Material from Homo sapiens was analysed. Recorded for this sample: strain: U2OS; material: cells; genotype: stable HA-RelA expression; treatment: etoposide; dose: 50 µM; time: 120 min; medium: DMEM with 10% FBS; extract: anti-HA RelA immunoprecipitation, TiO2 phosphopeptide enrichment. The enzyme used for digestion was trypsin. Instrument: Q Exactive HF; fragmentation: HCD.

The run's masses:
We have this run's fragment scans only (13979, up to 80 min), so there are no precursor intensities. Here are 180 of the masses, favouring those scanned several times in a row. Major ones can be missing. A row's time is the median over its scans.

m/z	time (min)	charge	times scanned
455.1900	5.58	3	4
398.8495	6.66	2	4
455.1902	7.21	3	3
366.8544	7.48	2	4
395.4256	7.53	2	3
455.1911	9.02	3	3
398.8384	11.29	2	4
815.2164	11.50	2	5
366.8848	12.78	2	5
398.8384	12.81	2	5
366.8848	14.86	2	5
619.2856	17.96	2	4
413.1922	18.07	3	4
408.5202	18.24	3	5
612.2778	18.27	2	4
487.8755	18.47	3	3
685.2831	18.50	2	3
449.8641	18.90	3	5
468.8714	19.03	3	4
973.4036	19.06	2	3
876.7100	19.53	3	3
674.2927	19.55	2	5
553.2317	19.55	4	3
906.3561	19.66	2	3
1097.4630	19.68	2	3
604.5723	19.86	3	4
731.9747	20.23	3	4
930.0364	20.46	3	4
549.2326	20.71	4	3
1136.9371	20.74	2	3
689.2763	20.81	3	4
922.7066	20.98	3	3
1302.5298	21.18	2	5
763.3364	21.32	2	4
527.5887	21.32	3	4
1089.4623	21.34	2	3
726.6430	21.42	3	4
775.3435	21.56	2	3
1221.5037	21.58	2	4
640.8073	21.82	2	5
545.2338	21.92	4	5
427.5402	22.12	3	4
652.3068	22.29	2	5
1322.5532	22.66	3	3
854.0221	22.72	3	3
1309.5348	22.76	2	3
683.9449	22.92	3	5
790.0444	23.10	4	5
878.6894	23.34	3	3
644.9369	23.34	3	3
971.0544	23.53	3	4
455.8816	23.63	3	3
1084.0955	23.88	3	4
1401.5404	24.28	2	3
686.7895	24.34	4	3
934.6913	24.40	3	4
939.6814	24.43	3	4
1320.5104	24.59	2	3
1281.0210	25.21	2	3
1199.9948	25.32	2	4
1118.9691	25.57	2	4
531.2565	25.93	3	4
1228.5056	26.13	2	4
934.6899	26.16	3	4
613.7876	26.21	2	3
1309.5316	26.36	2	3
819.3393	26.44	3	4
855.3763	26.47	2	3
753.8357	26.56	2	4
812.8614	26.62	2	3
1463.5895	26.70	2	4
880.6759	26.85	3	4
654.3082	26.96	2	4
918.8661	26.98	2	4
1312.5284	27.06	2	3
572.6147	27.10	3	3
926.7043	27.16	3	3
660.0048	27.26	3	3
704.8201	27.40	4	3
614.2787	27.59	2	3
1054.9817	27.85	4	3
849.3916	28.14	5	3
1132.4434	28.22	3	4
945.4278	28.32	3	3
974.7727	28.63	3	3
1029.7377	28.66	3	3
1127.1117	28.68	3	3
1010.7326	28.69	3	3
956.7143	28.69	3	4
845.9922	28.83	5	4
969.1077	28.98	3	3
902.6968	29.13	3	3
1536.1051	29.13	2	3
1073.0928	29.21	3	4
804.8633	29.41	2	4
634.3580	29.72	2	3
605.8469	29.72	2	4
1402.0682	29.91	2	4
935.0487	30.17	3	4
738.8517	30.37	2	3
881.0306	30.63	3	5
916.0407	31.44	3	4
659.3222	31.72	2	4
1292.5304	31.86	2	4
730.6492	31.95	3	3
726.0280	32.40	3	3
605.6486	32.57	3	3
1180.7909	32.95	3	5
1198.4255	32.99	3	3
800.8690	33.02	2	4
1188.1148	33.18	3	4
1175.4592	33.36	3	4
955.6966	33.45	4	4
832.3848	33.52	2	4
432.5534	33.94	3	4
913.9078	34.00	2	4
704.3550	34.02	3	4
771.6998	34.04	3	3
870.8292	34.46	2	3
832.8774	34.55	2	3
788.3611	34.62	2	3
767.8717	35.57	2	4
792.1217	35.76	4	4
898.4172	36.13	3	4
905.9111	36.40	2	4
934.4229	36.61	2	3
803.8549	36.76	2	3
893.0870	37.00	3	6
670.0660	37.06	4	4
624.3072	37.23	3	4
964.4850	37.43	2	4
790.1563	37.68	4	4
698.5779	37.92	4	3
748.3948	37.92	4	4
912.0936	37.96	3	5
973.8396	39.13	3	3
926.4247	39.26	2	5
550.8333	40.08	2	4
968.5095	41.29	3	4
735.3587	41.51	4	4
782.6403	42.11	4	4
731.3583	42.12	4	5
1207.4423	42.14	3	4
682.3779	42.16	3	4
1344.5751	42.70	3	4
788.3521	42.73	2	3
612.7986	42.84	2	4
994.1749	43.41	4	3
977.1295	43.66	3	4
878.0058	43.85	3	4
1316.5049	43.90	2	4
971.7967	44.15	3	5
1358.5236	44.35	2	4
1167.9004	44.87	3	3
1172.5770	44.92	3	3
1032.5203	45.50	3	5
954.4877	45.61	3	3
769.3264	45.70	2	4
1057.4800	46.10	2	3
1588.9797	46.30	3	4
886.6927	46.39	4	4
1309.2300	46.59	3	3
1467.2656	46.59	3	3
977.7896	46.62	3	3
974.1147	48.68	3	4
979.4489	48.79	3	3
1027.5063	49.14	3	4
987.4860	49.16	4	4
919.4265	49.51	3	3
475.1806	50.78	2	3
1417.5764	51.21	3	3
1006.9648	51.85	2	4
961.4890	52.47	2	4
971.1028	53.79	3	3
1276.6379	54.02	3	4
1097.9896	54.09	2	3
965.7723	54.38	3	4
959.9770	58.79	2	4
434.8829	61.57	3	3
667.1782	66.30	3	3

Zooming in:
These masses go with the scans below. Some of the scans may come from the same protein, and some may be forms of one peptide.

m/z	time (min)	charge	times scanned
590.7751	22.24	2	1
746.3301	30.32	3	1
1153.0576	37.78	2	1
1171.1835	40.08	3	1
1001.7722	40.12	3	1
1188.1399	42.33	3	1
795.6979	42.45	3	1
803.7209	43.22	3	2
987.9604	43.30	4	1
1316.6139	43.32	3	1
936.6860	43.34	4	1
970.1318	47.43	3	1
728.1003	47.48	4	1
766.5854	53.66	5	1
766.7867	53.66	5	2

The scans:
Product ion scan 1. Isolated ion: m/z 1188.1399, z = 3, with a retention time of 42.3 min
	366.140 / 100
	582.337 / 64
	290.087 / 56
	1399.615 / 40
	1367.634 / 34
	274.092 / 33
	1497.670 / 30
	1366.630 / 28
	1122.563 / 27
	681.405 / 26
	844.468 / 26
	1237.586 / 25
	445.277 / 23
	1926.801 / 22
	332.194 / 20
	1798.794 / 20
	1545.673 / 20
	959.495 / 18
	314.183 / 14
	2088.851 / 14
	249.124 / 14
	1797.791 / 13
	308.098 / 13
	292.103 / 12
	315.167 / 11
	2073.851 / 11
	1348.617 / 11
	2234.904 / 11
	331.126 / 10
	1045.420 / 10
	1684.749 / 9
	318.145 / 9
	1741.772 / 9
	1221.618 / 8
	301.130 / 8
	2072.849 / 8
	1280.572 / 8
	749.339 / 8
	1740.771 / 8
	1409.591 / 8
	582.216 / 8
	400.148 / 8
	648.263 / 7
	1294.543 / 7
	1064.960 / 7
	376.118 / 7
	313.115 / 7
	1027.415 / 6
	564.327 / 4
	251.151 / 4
Peptide: FTSQDS(ph)PDGQYENSEGGWMEDYDYVHLQGK, probability 80%; else FTS(ph)QDSPDGQYENSEGGWMEDYDYVHLQGK, probability 10%; else FTSQDSPDGQYENS(ph)EGGWMEDYDYVHLQGK, probability 5%
These differ only in where the modification sits.
Protein: Breast cancer anti-estrogen resistance protein 1 (BCAR1, P56945)
Ions assigned (top candidate): b2 = 249.12, int(HL) = 251.15, int(GGW) = 301.13, int(SQD-H2O) = 313.12, y3-H2O = 314.18, y3-NH3 = 315.17, b3-H2O = 318.15, int(SQD) = 331.13, y3 = 332.19, int(MED) = 376.12, y4 = 445.28, y5 = 582.34, b6-H3PO4 = 648.26, y6 = 681.41, y12²⁺ = 749.34, y7 = 844.47, y8 = 959.50, b10-H3PO4 = 1045.42, y9 = 1122.56, y10 = 1237.59, y22-NH3²⁺ = 1294.54, y11-H2O = 1348.62, y11 = 1366.63, y11 isotope = 1367.63, y12 = 1497.67, y14 = 1740.77, y14 isotope = 1741.77, y15 = 1797.79, y15 isotope = 1798.79

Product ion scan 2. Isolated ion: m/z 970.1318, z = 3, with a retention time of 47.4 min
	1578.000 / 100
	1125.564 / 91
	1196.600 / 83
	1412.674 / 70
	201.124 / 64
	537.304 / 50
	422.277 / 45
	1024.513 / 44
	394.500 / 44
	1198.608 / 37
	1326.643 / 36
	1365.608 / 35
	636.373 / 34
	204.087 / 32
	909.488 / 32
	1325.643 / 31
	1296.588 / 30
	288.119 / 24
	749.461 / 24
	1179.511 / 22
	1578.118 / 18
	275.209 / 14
Peptide: DLNES(ph)PVKSFVSISEATDC(cam)LVDFKK, probability 95%
Protein: BRCA1-A complex subunit RAP80 (UIMC1, Q96RL1)
Ions assigned: a2 = 201.12, y2 = 275.21, int(SEA) = 288.12, y3 = 422.28, y4 = 537.30, y5 = 636.37, y6 = 749.46, y7 = 909.49, y8 = 1024.51, y9 = 1125.56, b10-H2O = 1179.51, y10 = 1196.60, b11-H3PO4 = 1198.61, b11 = 1296.59, y11 = 1325.64, y11 isotope = 1326.64, b12-H2O = 1365.61, y12 = 1412.67

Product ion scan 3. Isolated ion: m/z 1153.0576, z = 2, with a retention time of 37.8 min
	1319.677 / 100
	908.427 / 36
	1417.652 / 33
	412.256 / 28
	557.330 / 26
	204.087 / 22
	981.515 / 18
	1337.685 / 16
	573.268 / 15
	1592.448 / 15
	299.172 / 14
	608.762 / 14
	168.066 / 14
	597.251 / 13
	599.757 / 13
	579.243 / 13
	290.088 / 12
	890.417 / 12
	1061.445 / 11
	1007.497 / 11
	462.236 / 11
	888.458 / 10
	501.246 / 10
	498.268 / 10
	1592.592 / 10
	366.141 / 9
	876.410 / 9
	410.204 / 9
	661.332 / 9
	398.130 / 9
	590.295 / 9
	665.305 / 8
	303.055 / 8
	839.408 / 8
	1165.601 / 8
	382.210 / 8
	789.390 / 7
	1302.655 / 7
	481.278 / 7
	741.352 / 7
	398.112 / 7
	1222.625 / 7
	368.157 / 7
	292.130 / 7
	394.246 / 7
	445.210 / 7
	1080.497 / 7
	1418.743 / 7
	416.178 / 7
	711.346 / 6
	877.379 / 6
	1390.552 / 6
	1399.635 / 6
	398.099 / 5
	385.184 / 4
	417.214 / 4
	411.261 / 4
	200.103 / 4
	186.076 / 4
Peptide: AQQGLYQVPGPSPQFQS(ph)PPAK, probability 99%
Protein: Breast cancer anti-estrogen resistance protein 1 (BCAR1, P56945)
Ions assigned: b2 = 200.10, int(QGL) = 299.17, b4-NH3 = 368.16, int(QVPG) = 382.21, b4 = 385.18, y4-H2O = 394.25, int(PSPQ) = 410.20, y4 = 412.26, int(QGLY) = 462.24, y5-H3PO4 = 481.28, b5 = 498.27, int(PQFQ) = 501.25, b6 = 661.33, b7 = 789.39, b8 = 888.46, y9-H3PO4 = 981.52, y11-H3PO4 = 1165.60, y12-H3PO4 = 1222.63, y13-H3PO4 = 1319.68, y13-H2O = 1399.64, y13 = 1417.65, y14-H3PO4 = 1418.74

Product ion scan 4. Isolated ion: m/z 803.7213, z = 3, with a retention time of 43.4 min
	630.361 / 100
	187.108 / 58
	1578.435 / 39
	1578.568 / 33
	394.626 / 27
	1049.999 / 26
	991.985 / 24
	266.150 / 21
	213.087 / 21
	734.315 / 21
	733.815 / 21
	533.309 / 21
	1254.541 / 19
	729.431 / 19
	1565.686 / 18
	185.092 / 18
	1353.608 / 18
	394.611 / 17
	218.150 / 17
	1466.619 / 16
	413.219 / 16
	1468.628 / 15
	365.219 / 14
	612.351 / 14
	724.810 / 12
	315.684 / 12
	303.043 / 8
Peptide: DVPDGPLLREET(ph)YDVPPAFAK, probability 60%; else DVPDGPLLREETY(ph)DVPPAFAK, probability 30%
These differ only in where the modification sits.
Protein: Breast cancer anti-estrogen resistance protein 1 (BCAR1, P56945)
Ions assigned (top candidate): int(PD-CO) = 185.09, a2 = 187.11, int(PD) = 213.09, y2 = 218.15, int(PPA) = 266.15, y6²⁺ = 315.68, y3 = 365.22, int(PPAF) = 413.22, y5 = 533.31, y6 = 630.36, y7 = 729.43, y17²⁺ = 991.99, b13 = 1565.69

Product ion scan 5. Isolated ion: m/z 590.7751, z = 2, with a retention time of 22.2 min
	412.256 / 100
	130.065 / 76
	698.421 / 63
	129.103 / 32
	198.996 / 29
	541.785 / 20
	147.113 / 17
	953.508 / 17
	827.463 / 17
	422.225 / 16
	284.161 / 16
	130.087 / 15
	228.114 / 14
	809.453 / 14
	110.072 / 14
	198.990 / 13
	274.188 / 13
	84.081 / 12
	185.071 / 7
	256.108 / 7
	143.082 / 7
Peptide: S(ph)WEGTKPPAK, probability 90%
Protein: Breast cancer anti-estrogen resistance protein 1 (BCAR1, P56945)
Ions assigned: immonium K-NH3 = 84.08, y1-H2O = 129.10, y1-NH3 = 130.09, y1 = 147.11, b2-H3PO4 = 256.11, y4 = 412.26, parent-H3PO4²⁺ = 541.79, y7 = 698.42, y8-H2O = 809.45, y8 = 827.46

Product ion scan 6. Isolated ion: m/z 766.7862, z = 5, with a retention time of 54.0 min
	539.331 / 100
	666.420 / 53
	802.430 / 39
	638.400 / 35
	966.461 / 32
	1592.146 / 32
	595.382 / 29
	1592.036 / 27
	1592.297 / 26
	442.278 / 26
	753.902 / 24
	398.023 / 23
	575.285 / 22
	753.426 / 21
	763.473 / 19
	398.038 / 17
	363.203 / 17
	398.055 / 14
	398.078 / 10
Peptide: TPLVLAAPPPDS(ph)PPAEDVYDVPPPAPDLYDVPPGLR picked at isotope +2, probability 70%; else TPLVLAAPPPDSPPAEDVY(ph)DVPPPAPDLYDVPPGLR picked at isotope +2, probability 20%
These differ only in where the modification sits.
Protein: Breast cancer anti-estrogen resistance protein 1 (BCAR1, P56945)
Ions assigned (top candidate): int(APPP) = 363.20, y4 = 442.28, y5 = 539.33, int(PPPAPD) = 575.29, b6 = 595.38, y6 = 638.40, b7 = 666.42, y7 = 753.43, y14²⁺ = 753.90, b8 = 763.47, y15²⁺ = 802.43

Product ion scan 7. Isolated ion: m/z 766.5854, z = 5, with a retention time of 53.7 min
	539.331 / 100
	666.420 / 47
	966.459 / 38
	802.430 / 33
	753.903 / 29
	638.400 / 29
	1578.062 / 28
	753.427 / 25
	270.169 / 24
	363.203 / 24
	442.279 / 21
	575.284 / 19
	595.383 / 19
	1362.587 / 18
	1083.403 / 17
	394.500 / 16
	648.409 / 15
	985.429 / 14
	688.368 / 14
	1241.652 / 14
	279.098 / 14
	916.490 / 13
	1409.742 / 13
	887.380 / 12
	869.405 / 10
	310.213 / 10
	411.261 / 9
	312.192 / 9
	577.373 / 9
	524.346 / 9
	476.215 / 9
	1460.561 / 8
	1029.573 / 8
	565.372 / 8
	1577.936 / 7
Peptide: TPLVLAAPPPDS(ph)PPAEDVYDVPPPAPDLYDVPPGLR picked at isotope +1, probability 75%; else TPLVLAAPPPDSPPAEDVY(ph)DVPPPAPDLYDVPPGLR picked at isotope +1, probability 15%
These differ only in where the modification sits.
Protein: Breast cancer anti-estrogen resistance protein 1 (BCAR1, P56945)
Ions assigned (top candidate): y5²⁺ = 270.17, int(YD) = 279.10, int(PLV) = 310.21, b3 = 312.19, int(APPP) = 363.20, b4 = 411.26, y4 = 442.28, b5 = 524.35, y5 = 539.33, int(PLVLAA) = 565.37, int(PPPAPD) = 575.28, b6-H2O = 577.37, b6 = 595.38, y6 = 638.40, b7-H2O = 648.41, b7 = 666.42, y7 = 753.43, y14²⁺ = 753.90, y15²⁺ = 802.43, y8 = 916.49, y9 = 1029.57, y11 = 1241.65, y13 = 1409.74

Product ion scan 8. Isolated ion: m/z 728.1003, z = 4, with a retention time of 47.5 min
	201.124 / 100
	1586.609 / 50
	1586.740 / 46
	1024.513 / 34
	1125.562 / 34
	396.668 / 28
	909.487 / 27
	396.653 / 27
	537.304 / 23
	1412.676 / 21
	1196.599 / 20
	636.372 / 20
Peptide: DLNES(ph)PVKSFVSISEATDC(cam)LVDFKK picked at isotope +1, probability 60%; else DLNESPVKS(ph)FVSISEATDC(cam)LVDFKK picked at isotope +1, probability 15%; else DLNESPVKSFVS(ph)ISEATDC(cam)LVDFKK picked at isotope +1, probability 10%
These differ only in where the modification sits.
Protein: BRCA1-A complex subunit RAP80 (UIMC1, Q96RL1)
Ions assigned (top candidate): a2 = 201.12, y4 = 537.30, y5 = 636.37, y7 = 909.49, y8 = 1024.51, y9 = 1125.56, y10 = 1196.60, y12 = 1412.68

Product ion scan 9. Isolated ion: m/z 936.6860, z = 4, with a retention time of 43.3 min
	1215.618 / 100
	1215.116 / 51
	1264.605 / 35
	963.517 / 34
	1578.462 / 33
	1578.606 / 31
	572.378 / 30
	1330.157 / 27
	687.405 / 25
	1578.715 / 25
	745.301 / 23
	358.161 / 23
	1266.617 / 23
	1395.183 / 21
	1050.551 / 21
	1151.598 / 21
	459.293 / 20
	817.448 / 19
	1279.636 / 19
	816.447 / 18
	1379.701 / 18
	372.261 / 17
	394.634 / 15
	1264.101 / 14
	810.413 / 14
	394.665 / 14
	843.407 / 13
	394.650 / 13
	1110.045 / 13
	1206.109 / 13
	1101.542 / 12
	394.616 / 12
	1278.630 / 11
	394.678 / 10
Peptide: IEDSGENLETEPLES(ph)QDRELLDTSFEDLSKPK, probability 98%
Protein: Ribonuclease P protein subunit p38 (RPP38, P78345)
Ions assigned: b3 = 358.16, y3 = 372.26, y4 = 459.29, y5 = 572.38, y6 = 687.41, b7 = 745.30, y7 = 816.45, y7 isotope = 817.45, y8 = 963.52, y9 = 1050.55, y19-H3PO4²⁺ = 1110.05, y10 = 1151.60, y21-H3PO4²⁺ = 1215.12, y21-H3PO4²⁺ isotope = 1215.62, y21²⁺ = 1264.10, y21²⁺ isotope = 1264.61, y11 = 1266.62, y22-H3PO4²⁺ = 1279.64, y23-H3PO4²⁺ = 1330.16, y12 = 1379.70

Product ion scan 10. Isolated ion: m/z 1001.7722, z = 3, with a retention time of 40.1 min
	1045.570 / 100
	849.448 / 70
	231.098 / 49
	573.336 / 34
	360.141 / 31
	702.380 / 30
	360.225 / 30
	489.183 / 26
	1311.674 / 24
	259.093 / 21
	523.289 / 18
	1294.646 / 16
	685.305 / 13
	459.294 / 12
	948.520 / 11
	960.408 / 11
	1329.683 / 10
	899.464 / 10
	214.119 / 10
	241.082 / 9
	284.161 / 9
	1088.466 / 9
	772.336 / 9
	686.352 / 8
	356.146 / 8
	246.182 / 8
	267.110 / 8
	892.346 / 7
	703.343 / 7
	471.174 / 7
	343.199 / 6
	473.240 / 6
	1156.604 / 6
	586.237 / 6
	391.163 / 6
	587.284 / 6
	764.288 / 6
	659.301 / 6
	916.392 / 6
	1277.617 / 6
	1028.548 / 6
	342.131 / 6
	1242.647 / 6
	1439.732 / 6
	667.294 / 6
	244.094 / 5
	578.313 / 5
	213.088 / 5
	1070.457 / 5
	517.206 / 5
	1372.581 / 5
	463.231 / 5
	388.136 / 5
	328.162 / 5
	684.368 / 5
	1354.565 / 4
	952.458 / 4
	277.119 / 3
Peptide: TEEEPVSGSSGSWDQSS(ph)QPVFENVNVK, probability 35%; else TEEEPVSGSSGS(ph)WDQSSQPVFENVNVK, probability 20%; else TEEEPVSGSS(ph)GSWDQSSQPVFENVNVK, probability 20%; else TEEEPVSGSSGSWDQS(ph)SQPVFENVNVK, probability 15%
These differ only in where the modification sits.
Protein: BRCA1-A complex subunit RAP80 (UIMC1, Q96RL1)
Ions assigned (top candidate): b2-H2O = 213.09, int(NV) = 214.12, b2 = 231.10, int(EE-H2O) = 241.08, int(DQ) = 244.09, y2 = 246.18, int(EE) = 259.09, int(FE) = 277.12, int(PVS) = 284.16, int(NVN) = 328.16, b3-H2O = 342.13, y3-NH3 = 343.20, int(EEP) = 356.15, b3 = 360.14, y3 = 360.23, int(EEE) = 388.14, int(FEN) = 391.16, y4 = 459.29, b4-H2O = 471.17, int(PVFE) = 473.24, b4 = 489.18, int(SWDQ) = 517.21, y9²⁺ = 523.29, y5 = 573.34, y10-H2O²⁺ = 578.31, b5 = 586.24, int(PVFEN) = 587.28, b6-H2O = 667.29, y6-H2O = 684.37, b6 = 685.31, int(PVFENV) = 686.35, y6 = 702.38, b7 = 772.34, y7 = 849.45, b9 = 916.39, y8 = 948.52, y9-NH3 = 1028.55, y9 = 1045.57, y10-NH3 = 1156.60, y11-H3PO4 = 1242.65, y12-H3PO4 = 1329.68

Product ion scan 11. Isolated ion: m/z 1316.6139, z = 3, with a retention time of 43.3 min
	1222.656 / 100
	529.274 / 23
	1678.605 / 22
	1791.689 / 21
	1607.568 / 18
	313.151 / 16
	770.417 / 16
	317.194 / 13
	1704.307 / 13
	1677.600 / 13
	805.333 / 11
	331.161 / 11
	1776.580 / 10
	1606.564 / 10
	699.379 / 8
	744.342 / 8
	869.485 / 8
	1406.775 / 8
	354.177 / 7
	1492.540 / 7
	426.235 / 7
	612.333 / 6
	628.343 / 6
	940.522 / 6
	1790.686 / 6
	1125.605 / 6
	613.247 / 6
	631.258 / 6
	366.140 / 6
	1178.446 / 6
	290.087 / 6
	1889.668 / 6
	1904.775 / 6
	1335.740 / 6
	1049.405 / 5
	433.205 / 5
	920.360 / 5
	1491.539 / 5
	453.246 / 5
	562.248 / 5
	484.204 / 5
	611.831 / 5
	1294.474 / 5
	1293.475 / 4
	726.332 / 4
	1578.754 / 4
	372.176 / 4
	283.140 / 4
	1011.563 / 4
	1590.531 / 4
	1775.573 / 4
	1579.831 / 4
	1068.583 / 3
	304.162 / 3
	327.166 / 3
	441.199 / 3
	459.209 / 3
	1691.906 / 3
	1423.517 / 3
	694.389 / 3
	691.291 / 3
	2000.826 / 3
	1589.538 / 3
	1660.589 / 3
Peptide: TQTLPSENSEESRVES(ph)TADDLGDALPGGAAVAAVPDAAR, probability 25%; else TQTLPS(ph)ENSEESRVESTADDLGDALPGGAAVAAVPDAAR, probability 20%; else TQTLPSENSEES(ph)RVESTADDLGDALPGGAAVAAVPDAAR, probability 15%; else TQTLPSENS(ph)EESRVESTADDLGDALPGGAAVAAVPDAAR, probability 15%
These differ only in where the modification sits.
Protein: Ribosomal oxygenase 1 (RIOX1, Q9H6W3), if the peptide is right
Ions assigned (top candidate): int(PGGA) = 283.14, b3-H2O = 313.15, y3 = 317.19, b3 = 331.16, int(PGGAA) = 354.18, b4-H2O = 426.24, int(PGGAAV) = 453.25, y5 = 529.27, y14²⁺ = 611.83, y14²⁺ isotope = 612.33, y6 = 628.34, y7 = 699.38, y8 = 770.42, y9 = 869.49, y10 = 940.52, y11 = 1011.56, y12 = 1068.58, y13 = 1125.61, y14 = 1222.66, y15 = 1335.74, y16 = 1406.78, y19 = 1691.91

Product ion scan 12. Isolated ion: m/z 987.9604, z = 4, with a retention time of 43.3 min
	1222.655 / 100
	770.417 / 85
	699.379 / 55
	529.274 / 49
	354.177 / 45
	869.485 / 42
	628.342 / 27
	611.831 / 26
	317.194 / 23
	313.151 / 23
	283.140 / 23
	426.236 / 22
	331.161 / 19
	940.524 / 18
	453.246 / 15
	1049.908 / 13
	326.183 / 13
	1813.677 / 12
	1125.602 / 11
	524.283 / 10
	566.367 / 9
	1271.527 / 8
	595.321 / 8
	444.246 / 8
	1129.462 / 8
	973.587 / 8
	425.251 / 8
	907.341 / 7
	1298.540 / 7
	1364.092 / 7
Peptide: TQTLPSENSEESRVES(ph)TADDLGDALPGGAAVAAVPDAAR picked at isotope +1, probability 20%; else TQTLPSENS(ph)EESRVESTADDLGDALPGGAAVAAVPDAAR picked at isotope +1, probability 20%; else TQTLPSENSEES(ph)RVESTADDLGDALPGGAAVAAVPDAAR picked at isotope +1, probability 20%; else TQTLPS(ph)ENSEESRVESTADDLGDALPGGAAVAAVPDAAR picked at isotope +1, probability 15%
These differ only in where the modification sits.
Protein: Ribosomal oxygenase 1 (RIOX1, Q9H6W3), if the peptide is right
Ions assigned (top candidate): int(PGGA) = 283.14, b3-H2O = 313.15, y3 = 317.19, b3 = 331.16, int(PGGAA) = 354.18, b4-H2O = 426.24, b4 = 444.25, int(PGGAAV) = 453.25, y5 = 529.27, y14²⁺ = 611.83, y7 = 699.38, y8 = 770.42, y9 = 869.49, y10 = 940.52, y13 = 1125.60, y14 = 1222.66, b23²⁺ = 1271.53, b24-NH3²⁺ = 1298.54

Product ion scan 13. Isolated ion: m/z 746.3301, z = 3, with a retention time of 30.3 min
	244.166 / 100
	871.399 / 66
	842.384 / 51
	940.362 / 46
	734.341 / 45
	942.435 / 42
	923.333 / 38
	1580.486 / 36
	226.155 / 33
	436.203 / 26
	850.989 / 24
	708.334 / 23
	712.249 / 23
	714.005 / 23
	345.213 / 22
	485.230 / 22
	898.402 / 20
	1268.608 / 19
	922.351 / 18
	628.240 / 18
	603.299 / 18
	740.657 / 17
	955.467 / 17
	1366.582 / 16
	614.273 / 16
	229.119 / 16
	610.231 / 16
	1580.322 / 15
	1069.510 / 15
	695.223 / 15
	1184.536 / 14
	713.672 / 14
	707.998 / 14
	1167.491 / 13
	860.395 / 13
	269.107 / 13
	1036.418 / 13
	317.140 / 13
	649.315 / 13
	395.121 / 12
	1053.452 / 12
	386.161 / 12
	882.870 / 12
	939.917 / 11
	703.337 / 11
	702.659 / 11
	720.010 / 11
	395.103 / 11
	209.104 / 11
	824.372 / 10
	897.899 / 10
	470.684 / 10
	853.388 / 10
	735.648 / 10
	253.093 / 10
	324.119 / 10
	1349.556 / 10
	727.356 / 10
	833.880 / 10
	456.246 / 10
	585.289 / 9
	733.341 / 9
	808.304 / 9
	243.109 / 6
Peptide: C(cam)RS(ph)VELDLNQAHMEETPK, probability 99%
Protein: Maternal embryonic leucine zipper kinase (MELK, Q14680)
Ions assigned: int(AH) = 209.10, y2-H2O = 226.16, y4-NH3²⁺ = 229.12, int(NQ) = 243.11, y2 = 244.17, int(HM) = 269.11, b2 = 317.14, y3 = 345.21, b3-H3PO4 = 386.16, y7²⁺ = 436.20, y4-H2O = 456.25, b7²⁺ = 470.68, b4-H3PO4 = 485.23, y5-H2O = 585.29, y5 = 603.30, b5-H3PO4 = 614.27, y11²⁺ = 649.32, b5-NH3 = 695.22, b12-H3PO4²⁺ = 703.34, b5 = 712.25, parent-H3PO4³⁺ = 713.67, parent-H3PO4³⁺ isotope = 714.01, b6-H3PO4 = 727.36, y6 = 734.34, parent-NH3³⁺ = 740.66, b6-NH3 = 808.30, b7-H3PO4 = 842.38, y7-H2O = 853.39, y7 = 871.40, b15-H3PO4²⁺ = 897.90, b15-H3PO4²⁺ isotope = 898.40, b7-H2O = 922.35, b7-NH3 = 923.33, b7 = 940.36, y8 = 942.44, b8-H3PO4 = 955.47, b8-NH3 = 1036.42, b8 = 1053.45, b9-H3PO4 = 1069.51, b9 = 1167.49, y10 = 1184.54, b11-H3PO4 = 1268.61, b11-NH3 = 1349.56, b11 = 1366.58

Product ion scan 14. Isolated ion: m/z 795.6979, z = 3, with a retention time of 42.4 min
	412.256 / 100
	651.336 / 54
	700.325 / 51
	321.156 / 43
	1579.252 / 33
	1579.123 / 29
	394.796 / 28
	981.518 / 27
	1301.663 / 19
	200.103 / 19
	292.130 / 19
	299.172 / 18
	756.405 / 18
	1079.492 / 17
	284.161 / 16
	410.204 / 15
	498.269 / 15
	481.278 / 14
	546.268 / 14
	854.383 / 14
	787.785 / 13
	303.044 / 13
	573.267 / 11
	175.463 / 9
Against scan 3, the neutral mass is about 79.97 Da heavier. The peaks in common include scan 3's b2, b5 and y4.
Peptide: AQQGLYQVPGPS(ph)PQFQS(ph)PPAK, probability 90%
Protein: Breast cancer anti-estrogen resistance protein 1 (BCAR1, P56945)
Ions assigned: b2 = 200.10, int(YQ) = 292.13, int(QGL) = 299.17, y4 = 412.26, y5-H3PO4 = 481.28, b5 = 498.27, y13-H3PO4²⁺ = 700.33, y7-H3PO4 = 756.41, y7 = 854.38, y9-H3PO4 = 981.52, y9 = 1079.49

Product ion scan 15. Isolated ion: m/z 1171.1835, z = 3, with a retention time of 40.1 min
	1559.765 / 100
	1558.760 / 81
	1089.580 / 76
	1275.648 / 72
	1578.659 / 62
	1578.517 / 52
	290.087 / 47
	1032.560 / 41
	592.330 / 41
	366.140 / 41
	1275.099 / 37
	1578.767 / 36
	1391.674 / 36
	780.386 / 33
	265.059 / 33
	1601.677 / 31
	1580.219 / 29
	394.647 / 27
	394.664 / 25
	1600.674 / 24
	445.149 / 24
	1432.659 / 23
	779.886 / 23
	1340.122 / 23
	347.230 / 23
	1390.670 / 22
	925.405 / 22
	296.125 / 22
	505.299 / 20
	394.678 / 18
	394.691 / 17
Peptide: GEPS(ph)PTWESNITEKDSDPADGEGPETLSSALSK, probability 50%; else GEPSPTWES(ph)NITEKDSDPADGEGPETLSSALSK, probability 15%; else GEPSPTWESNITEKDS(ph)DPADGEGPETLSSALSK, probability 10%; else GEPSPTWESNIT(ph)EKDSDPADGEGPETLSSALSK, probability 5%
These differ only in where the modification sits.
Protein: Histone-lysine N-methyltransferase SETD5 (SETD5, Q9C0A6), if the peptide is right
Ions assigned (top candidate): y3 = 347.23, y5 = 505.30, y6 = 592.33, y16²⁺ = 779.89, y16²⁺ isotope = 780.39, y10 = 1032.56, y11 = 1089.58, y13 = 1275.65, y14 = 1390.67, y14 isotope = 1391.67, y16 = 1558.76, y16 isotope = 1559.77

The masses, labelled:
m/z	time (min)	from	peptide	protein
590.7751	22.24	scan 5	S(ph)WEGTKPPAK	BCAR1
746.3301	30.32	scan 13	C(cam)RS(ph)VELDLNQAHMEETPK	MELK
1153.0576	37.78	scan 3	AQQGLYQVPGPSPQFQS(ph)PPAK	BCAR1
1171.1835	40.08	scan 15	GEPS(ph)PTWESNITEKDSDPADGEGPETLSSALSK (only a guess)	SETD5, if the peptide is right
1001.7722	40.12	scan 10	TEEEPVSGSSGSWDQSS(ph)QPVFENVNVK (site uncertain)	UIMC1
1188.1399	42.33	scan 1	FTSQDS(ph)PDGQYENSEGGWMEDYDYVHLQGK (site uncertain)	BCAR1
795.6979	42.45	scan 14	AQQGLYQVPGPS(ph)PQFQS(ph)PPAK	BCAR1
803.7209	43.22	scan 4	DVPDGPLLREET(ph)YDVPPAFAK (site uncertain)	BCAR1
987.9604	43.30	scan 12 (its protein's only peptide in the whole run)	TQTLPSENSEESRVES(ph)TADDLGDALPGGAAVAAVPDAAR picked at isotope +1 (only a guess)	RIOX1, if the peptide is right (rests on one peptide)
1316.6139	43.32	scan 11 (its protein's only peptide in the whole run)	TQTLPSENSEESRVES(ph)TADDLGDALPGGAAVAAVPDAAR (only a guess)	RIOX1, if the peptide is right (rests on one peptide)
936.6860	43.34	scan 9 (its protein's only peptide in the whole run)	IEDSGENLETEPLES(ph)QDRELLDTSFEDLSKPK	RPP38 (rests on one peptide)
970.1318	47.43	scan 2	DLNES(ph)PVKSFVSISEATDC(cam)LVDFKK	UIMC1
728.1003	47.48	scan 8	DLNES(ph)PVKSFVSISEATDC(cam)LVDFKK picked at isotope +1 (site uncertain)	UIMC1
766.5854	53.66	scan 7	TPLVLAAPPPDS(ph)PPAEDVYDVPPPAPDLYDVPPGLR picked at isotope +1 (site uncertain)	BCAR1
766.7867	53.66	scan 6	TPLVLAAPPPDS(ph)PPAEDVYDVPPPAPDLYDVPPGLR picked at isotope +2 (site uncertain)	BCAR1

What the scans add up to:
- Scans 1, 3, 4, 5, 6, 7 and 14: 5 peptides of Breast cancer anti-estrogen resistance protein 1 (BCAR1, P56945). These scans cover residues 123-143, 202-211, 315-335, 344-379 and 643-672 of its 870 residues.
- Scans 2, 8 and 10: 2 peptides of BRCA1-A complex subunit RAP80 (UIMC1, Q96RL1). These scans cover residues 189-215 and 673-697 of its 719 residues.